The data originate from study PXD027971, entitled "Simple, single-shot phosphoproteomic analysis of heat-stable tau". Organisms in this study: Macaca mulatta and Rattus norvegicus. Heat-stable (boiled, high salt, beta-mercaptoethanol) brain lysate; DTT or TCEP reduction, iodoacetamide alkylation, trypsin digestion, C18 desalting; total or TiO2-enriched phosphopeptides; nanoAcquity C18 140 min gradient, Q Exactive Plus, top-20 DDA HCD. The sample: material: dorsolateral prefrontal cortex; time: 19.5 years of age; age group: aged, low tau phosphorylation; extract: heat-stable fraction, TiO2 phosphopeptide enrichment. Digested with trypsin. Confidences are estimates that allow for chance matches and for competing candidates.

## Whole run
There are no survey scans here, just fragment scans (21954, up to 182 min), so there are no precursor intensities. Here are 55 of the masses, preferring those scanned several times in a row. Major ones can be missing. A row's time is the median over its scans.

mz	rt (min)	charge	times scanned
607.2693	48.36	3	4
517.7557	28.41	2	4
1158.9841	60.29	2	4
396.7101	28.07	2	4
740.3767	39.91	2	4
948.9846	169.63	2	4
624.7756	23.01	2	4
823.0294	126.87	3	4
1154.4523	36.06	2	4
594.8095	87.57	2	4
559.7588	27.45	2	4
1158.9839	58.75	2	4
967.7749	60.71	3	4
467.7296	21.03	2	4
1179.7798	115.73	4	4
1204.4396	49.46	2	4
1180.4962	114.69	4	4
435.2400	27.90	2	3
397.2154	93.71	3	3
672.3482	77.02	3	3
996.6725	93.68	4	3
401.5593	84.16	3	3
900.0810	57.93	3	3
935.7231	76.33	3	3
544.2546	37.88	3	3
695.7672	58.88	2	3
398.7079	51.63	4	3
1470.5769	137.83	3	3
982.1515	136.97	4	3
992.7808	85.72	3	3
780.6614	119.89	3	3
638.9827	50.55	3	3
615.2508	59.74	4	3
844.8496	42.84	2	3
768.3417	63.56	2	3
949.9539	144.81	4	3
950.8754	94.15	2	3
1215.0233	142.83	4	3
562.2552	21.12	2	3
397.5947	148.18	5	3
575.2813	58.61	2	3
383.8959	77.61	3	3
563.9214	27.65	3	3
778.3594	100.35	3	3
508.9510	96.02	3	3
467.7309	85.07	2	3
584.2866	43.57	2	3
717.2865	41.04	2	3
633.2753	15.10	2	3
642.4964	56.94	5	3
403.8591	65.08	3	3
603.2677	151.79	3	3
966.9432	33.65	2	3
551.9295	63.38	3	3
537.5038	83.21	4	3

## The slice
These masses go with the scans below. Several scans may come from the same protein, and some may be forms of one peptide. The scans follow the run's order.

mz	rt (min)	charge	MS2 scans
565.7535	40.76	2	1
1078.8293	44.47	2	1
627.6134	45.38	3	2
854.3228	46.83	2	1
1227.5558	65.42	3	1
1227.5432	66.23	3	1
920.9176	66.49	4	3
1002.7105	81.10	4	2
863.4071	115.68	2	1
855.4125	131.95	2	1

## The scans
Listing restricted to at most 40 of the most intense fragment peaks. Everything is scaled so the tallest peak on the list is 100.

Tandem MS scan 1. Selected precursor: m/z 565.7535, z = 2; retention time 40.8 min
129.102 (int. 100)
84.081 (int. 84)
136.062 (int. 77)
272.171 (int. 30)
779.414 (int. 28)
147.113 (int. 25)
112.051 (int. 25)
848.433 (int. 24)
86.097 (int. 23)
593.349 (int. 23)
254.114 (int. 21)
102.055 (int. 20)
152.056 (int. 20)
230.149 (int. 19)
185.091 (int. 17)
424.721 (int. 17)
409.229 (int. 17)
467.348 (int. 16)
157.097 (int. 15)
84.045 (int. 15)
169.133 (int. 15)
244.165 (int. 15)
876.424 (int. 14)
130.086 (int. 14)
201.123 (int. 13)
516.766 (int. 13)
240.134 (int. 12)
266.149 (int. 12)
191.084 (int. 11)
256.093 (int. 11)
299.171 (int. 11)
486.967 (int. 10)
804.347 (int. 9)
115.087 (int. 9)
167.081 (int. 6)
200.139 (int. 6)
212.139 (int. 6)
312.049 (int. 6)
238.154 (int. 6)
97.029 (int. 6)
Assignment: SPS[Phospho]GEALHPR - firm
Source protein: Alpha-2-HS-glycoprotein (AHSG, F6WRS6)
Peak assignments: immonium E-18 84.045, immonium L/I 86.097, immonium E 102.055, a2 157.097, b2-18 167.081, b2 185.091, b3-98 254.114, y2 272.171, y3 409.229, y8-98(2+) 424.721, precursor-98(2+) 516.766, y5 593.349, y7 779.414, y8-98 848.433

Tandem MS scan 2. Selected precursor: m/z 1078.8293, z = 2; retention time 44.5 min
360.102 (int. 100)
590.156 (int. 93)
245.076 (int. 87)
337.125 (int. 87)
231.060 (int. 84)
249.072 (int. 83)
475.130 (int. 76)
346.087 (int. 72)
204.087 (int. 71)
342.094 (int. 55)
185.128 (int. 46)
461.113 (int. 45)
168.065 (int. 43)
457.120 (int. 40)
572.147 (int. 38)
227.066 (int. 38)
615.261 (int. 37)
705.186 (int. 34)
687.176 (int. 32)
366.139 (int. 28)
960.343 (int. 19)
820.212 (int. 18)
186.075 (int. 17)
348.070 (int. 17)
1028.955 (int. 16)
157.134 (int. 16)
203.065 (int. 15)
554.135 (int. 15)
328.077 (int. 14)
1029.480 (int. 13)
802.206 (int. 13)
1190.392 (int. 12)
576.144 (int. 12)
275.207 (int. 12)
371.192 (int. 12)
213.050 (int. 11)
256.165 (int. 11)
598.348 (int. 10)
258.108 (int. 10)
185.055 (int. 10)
Assignment: not identified

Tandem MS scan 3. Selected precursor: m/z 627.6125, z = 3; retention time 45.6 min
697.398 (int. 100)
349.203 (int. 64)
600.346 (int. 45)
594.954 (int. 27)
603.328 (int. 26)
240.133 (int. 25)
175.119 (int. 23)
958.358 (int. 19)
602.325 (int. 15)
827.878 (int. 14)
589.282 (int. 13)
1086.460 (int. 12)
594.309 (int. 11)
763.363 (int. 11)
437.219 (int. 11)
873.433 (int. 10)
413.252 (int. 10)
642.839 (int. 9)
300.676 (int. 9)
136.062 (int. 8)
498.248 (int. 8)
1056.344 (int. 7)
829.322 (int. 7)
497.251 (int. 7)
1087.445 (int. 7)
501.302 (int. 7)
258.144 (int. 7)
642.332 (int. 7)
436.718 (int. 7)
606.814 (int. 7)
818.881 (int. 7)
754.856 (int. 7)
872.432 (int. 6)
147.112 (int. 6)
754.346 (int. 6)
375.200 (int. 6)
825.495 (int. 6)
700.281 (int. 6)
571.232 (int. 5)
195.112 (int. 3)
Assignment: KEES[Phospho]DEEEKPPKAER - firm
Source protein: Tankyrase 1-binding protein C-terminal domain-containing protein (EGK_02883, G7N3G3)
Peak assignments: y1 175.119, int(PP) 195.112, b2-18 240.133, b2 258.144, y5(2+) 300.676, y6(2+) 349.203, y3 375.200, y7(2+) 413.252, b5-98 571.232, precursor-98(3+) 594.954, y5 600.346, y10(2+) 606.814, y6 697.398, b6-98 700.281, y13-98(2+) 763.363, y7 825.495, y14-98(2+) 827.878, b7-98 829.322, b8-98 958.358, b8 1056.344, b9-98 1086.460

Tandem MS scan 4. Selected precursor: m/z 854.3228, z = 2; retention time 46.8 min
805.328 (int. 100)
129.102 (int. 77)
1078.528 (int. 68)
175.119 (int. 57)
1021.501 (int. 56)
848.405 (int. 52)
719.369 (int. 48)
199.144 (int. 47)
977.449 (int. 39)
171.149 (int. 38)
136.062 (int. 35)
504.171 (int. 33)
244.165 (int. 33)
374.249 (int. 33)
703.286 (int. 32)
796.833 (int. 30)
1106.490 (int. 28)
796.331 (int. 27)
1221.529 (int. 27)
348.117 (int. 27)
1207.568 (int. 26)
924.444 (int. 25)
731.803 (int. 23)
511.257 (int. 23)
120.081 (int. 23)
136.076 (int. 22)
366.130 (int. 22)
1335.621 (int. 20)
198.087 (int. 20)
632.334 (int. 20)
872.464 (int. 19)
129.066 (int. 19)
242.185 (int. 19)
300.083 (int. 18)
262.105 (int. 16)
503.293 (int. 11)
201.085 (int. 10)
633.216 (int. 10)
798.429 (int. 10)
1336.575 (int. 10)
Assignment: FGS[Phospho]DDEEESEEAKR - firm
Source protein: Elongation factor 1-beta (EEF1B2, I0FGN5)
Peak assignments: immonium F 120.081, y1 175.119, int(EA) 201.085, y3 374.249, y4 503.293, b5-98 504.171, y5 632.334, b6-98 633.216, y12-98(2+) 703.286, y6 719.369, y13-98(2+) 731.803, precursor-98(2+) 805.328, y7 848.405, y8 977.449, y9 1106.490, y10 1221.529

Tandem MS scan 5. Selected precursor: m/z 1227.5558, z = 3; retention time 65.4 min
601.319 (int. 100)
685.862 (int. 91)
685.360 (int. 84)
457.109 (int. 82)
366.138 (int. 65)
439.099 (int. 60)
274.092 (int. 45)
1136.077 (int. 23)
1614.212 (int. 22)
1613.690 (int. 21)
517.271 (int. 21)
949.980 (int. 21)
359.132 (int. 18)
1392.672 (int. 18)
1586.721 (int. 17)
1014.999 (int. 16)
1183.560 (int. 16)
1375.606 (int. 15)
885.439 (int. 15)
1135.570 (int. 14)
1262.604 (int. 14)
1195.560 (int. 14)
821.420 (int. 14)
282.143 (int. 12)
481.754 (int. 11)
Assignment: EVAENQQNQS[Phospho]SDLEEEKGSQPAPAAESQSSLRR via the M+1 peak - speculative / EVAENQQNQSS[Phospho]DLEEEKGSQPAPAAESQSSLRR via the M+1 peak - speculative
The site of the modification is ambiguous.
Source protein: Erythrocyte membrane protein band 4.1 like 2 (EPB41L2, F7BWK5), if the peptide is right
Peak assignments (first sequence): b3-18 282.143, y8(2+) 481.754, y9(2+) 517.271, y11(2+) 601.319, y13(2+) 685.360, y13(2+) M+1 685.862, y16(2+) 821.420, y18(2+) 949.980, y21(2+) 1135.570, y21(2+) M+1 1136.077, y25-17(2+) 1375.606

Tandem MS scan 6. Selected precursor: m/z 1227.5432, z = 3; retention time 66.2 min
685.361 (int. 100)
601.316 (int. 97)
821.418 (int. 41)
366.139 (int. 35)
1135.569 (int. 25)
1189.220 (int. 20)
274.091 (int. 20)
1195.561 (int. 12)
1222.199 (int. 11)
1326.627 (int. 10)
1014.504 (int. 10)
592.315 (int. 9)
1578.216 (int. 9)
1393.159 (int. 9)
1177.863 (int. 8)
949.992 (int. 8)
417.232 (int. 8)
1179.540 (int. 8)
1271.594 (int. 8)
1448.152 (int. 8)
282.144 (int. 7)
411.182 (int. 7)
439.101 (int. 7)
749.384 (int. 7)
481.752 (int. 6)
Assignment: EVAENQQN[Deamidated]QS[Phospho]SDLEEEKGSQPAPAAESQSSLRR - speculative / EVAEN[Deamidated]QQNQS[Phospho]SDLEEEKGSQPAPAAESQSSLRR - speculative / EVAENQQNQS[Phospho]SDLEEEKGSQPAPAAESQSSLRR via the M+1 peak - speculative / EVAENQQNQSS[Phospho]DLEEEKGSQPAPAAESQSSLRR via the M+1 peak - speculative
Source protein: Erythrocyte membrane protein band 4.1 like 2 (EPB41L2, F7BWK5), if the peptide is right
Peak assignments (first sequence): b3-18 282.144, b4-18 411.182, y7(2+) 417.232, y8(2+) 481.752, y11-18(2+) 592.315, y11(2+) 601.316, y13(2+) 685.361, y14(2+) 749.384, y16(2+) 821.418, y18(2+) 949.992, y19(2+) 1014.504, y21(2+) 1135.569

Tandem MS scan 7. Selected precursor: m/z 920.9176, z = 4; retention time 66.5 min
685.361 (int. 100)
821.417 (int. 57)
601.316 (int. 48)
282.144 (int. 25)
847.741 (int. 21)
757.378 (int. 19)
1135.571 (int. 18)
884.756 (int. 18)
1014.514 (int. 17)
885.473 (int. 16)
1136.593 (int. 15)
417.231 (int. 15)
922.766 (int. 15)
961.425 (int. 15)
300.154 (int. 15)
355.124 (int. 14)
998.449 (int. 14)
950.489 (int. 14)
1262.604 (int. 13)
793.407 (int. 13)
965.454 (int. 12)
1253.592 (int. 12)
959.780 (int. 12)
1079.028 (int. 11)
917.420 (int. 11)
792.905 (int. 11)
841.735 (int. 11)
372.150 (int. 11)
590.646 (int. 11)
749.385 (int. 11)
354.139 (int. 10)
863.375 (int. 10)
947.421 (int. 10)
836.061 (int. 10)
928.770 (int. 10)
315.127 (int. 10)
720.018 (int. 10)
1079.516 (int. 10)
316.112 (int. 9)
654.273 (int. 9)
Assignment: EVAENQQNQS[Phospho]SDLEEEKGSQPAPAAESQSSLRR via the M+1 peak - tentative / EVAENQQNQSS[Phospho]DLEEEKGSQPAPAAESQSSLRR via the M+1 peak - speculative / EVAEN[Deamidated]QQNQS[Phospho]SDLEEEKGSQPAPAAESQSSLRR - speculative
Source protein: Erythrocyte membrane protein band 4.1 like 2 (EPB41L2, F7BWK5), if the peptide is right
Peak assignments (first sequence): b3-18 282.144, b3 300.154, int(AEN) 315.127, int(ENQ-18) 354.139, int(ENQ) 372.150, y7(2+) 417.231, y17(3+) 590.646, y11(2+) 601.316, b6-17 654.273, y13(2+) 685.361, y14(2+) 749.385, y21(3+) 757.378, y15(2+) 792.905, y15(2+) M+1 793.407, y16(2+) 821.417, y17(2+) 885.473, y19(2+) 1014.514, y20(2+) 1079.028, y21(2+) 1135.571

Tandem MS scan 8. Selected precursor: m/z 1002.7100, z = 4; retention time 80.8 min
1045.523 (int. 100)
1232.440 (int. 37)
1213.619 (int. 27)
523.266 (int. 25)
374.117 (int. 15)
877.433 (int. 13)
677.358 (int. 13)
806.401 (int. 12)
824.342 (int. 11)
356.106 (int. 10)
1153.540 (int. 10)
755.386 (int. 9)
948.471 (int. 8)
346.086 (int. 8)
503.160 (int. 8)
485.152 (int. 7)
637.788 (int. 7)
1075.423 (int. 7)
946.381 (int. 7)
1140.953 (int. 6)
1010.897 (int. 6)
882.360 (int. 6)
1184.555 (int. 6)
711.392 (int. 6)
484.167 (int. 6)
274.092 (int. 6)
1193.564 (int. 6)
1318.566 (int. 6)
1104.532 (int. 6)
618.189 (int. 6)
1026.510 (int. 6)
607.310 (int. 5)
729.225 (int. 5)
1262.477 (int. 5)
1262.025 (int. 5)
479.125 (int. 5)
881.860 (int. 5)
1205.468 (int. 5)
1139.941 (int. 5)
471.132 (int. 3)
Assignment: EKPKEVAEN[Deamidated]QQNQS[Phospho]SDLEEEKGSQPAPAAESQSSLR via the M+1 peak - speculative / EKPKEVAENQQNQSSDLEEEKGS[Phospho]QPAPAAESQSSLR via the M+2 peak - speculative / EKPKEVAENQQNQSS[Phospho]DLEEEKGSQPAPAAESQSSLR via the M+2 peak - speculative / EKPKEVAENQQNQS[Phospho]SDLEEEKGSQPAPAAESQSSLR via the M+2 peak - speculative
Source protein: Erythrocyte membrane protein band 4.1 like 2 (EPB41L2, F7BWK5), if the peptide is right
Peak assignments (first sequence): y10(2+) 523.266, y12(2+) 607.310, y6 677.358, b6 711.392, y7 806.401, y8 877.433, y9 948.471, b9 1026.510, y10 1045.523, y12 1213.619

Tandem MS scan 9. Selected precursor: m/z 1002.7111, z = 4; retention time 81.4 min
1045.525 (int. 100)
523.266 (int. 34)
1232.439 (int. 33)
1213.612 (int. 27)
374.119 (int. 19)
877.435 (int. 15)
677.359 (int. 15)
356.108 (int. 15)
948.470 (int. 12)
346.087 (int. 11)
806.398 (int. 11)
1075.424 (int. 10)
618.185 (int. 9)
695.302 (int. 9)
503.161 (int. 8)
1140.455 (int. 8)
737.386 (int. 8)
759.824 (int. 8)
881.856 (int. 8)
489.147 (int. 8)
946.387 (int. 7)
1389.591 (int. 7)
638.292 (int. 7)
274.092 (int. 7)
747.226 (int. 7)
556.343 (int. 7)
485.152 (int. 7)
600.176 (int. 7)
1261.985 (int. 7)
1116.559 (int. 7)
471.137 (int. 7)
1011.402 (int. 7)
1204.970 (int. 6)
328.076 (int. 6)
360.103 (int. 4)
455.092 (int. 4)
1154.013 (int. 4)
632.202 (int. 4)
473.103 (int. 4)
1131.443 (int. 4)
Assignment: EKPKEVAENQQNQSSDLEEEKGS[Phospho]QPAPAAESQSSLR via the M+2 peak - speculative / EKPKEVAENQQNQSS[Phospho]DLEEEKGSQPAPAAESQSSLR via the M+2 peak - speculative / EKPKEVAENQQNQS[Phospho]SDLEEEKGSQPAPAAESQSSLR via the M+2 peak - speculative / EKPKEVAEN[Deamidated]QQNQS[Phospho]SDLEEEKGSQPAPAAESQSSLR via the M+1 peak - speculative
Source protein: Erythrocyte membrane protein band 4.1 like 2 (EPB41L2, F7BWK5), if the peptide is right
Peak assignments (first sequence): y10(2+) 523.266, y6 677.359, y7 806.398, y8 877.435, y9 948.470, y10 1045.525, y11 1116.559, y12 1213.612

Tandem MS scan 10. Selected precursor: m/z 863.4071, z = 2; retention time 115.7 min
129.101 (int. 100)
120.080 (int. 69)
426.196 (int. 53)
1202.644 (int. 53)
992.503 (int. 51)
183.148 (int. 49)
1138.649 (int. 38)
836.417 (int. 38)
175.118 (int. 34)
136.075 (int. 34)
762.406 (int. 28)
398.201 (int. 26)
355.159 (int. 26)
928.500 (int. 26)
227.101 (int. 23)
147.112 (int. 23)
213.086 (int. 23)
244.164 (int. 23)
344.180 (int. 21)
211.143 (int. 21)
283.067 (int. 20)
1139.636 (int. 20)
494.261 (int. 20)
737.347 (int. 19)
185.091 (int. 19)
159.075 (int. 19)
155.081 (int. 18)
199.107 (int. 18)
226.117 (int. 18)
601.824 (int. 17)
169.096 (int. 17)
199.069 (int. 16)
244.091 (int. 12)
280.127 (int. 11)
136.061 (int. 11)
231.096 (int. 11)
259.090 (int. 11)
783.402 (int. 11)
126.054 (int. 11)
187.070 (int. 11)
Assignment: S[Phospho]LDGAPIGVVDQSLM[Oxidation]K - good
Source protein: Erythrocyte membrane protein band 4.1 like 2 (EPB41L2, F7BWK5)
Peak assignments: y1-18 129.101, y1 147.112, int(GAP) 226.117, int(DGA) 244.091, b4-98 355.159, b5-98 426.196, y4 494.261, y11(2+) 601.824, y6 737.347, y7 836.417, y9-64 928.500, y9 992.503, y11-64 1138.649, y11 1202.644

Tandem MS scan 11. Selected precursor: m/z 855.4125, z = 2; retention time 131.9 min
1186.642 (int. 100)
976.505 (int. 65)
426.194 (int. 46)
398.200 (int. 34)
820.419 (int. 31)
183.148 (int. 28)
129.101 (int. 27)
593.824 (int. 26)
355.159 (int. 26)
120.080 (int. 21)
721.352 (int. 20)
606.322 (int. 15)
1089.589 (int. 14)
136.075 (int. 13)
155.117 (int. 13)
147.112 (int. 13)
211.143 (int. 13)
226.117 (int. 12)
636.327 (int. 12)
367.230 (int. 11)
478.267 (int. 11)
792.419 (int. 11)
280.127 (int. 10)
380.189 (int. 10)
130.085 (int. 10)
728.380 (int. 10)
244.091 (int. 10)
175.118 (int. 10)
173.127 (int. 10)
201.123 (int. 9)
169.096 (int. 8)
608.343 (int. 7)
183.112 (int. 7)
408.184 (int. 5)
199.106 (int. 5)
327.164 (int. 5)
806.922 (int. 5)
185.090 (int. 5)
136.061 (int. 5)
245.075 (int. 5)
Relative to scan 10, the neutral mass is about 15.99 Da lighter. The peaks in common include scan 10's y1. Shifted by that mass: scan 10's y4 to 478.267, y6 to 721.352, y7 to 820.419, y9 to 976.505, y11 to 1186.642.
Assignment: S[Phospho]LDGAPIGVVDQSLMK - firm
Source protein: Erythrocyte membrane protein band 4.1 like 2 (EPB41L2, F7BWK5)
Peak assignments: y1-18 129.101, y1-17 130.085, y1 147.112, int(AP) 169.096, int(SL-28) 173.127, b2-98 183.112, int(PI-28) 183.148, int(SL) 201.123, int(PI) 211.143, int(GAP) 226.117, int(DQ) 244.091, b4-98 355.159, int(PIGV) 367.230, b5-98 426.194, y4 478.267, y11(2+) 593.824, y5 606.322, b7-98 636.327, y6 721.352, b9-98 792.419, y7 820.419, y9 976.505, y10 1089.589, y11 1186.642

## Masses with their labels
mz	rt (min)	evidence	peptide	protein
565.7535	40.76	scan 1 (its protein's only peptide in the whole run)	SPS[Phospho]GEALHPR	AHSG (rests on one peptide)
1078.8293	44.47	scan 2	no label	-
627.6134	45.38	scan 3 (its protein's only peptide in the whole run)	KEES[Phospho]DEEEKPPKAER	Tankyrase 1-binding protein C-terminal domain-containing protein (G7N3G3) (rests on one peptide)
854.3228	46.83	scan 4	FGS[Phospho]DDEEESEEAKR	EEF1B2
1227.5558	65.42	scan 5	EVAENQQNQS[Phospho]SDLEEEKGSQPAPAAESQSSLRR via the M+1 peak (only a guess)	EPB41L2, if the peptide is right
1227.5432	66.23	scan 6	EVAENQQN[Deamidated]QS[Phospho]SDLEEEKGSQPAPAAESQSSLRR (only a guess)	EPB41L2, if the peptide is right
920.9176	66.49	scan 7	EVAENQQNQS[Phospho]SDLEEEKGSQPAPAAESQSSLRR via the M+1 peak (only a guess)	EPB41L2, if the peptide is right
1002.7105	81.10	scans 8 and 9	EKPKEVAEN[Deamidated]QQNQS[Phospho]SDLEEEKGSQPAPAAESQSSLR via the M+1 peak (only a guess)	EPB41L2, if the peptide is right
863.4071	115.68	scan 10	S[Phospho]LDGAPIGVVDQSLM[Oxidation]K	EPB41L2
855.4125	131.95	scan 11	S[Phospho]LDGAPIGVVDQSLMK	EPB41L2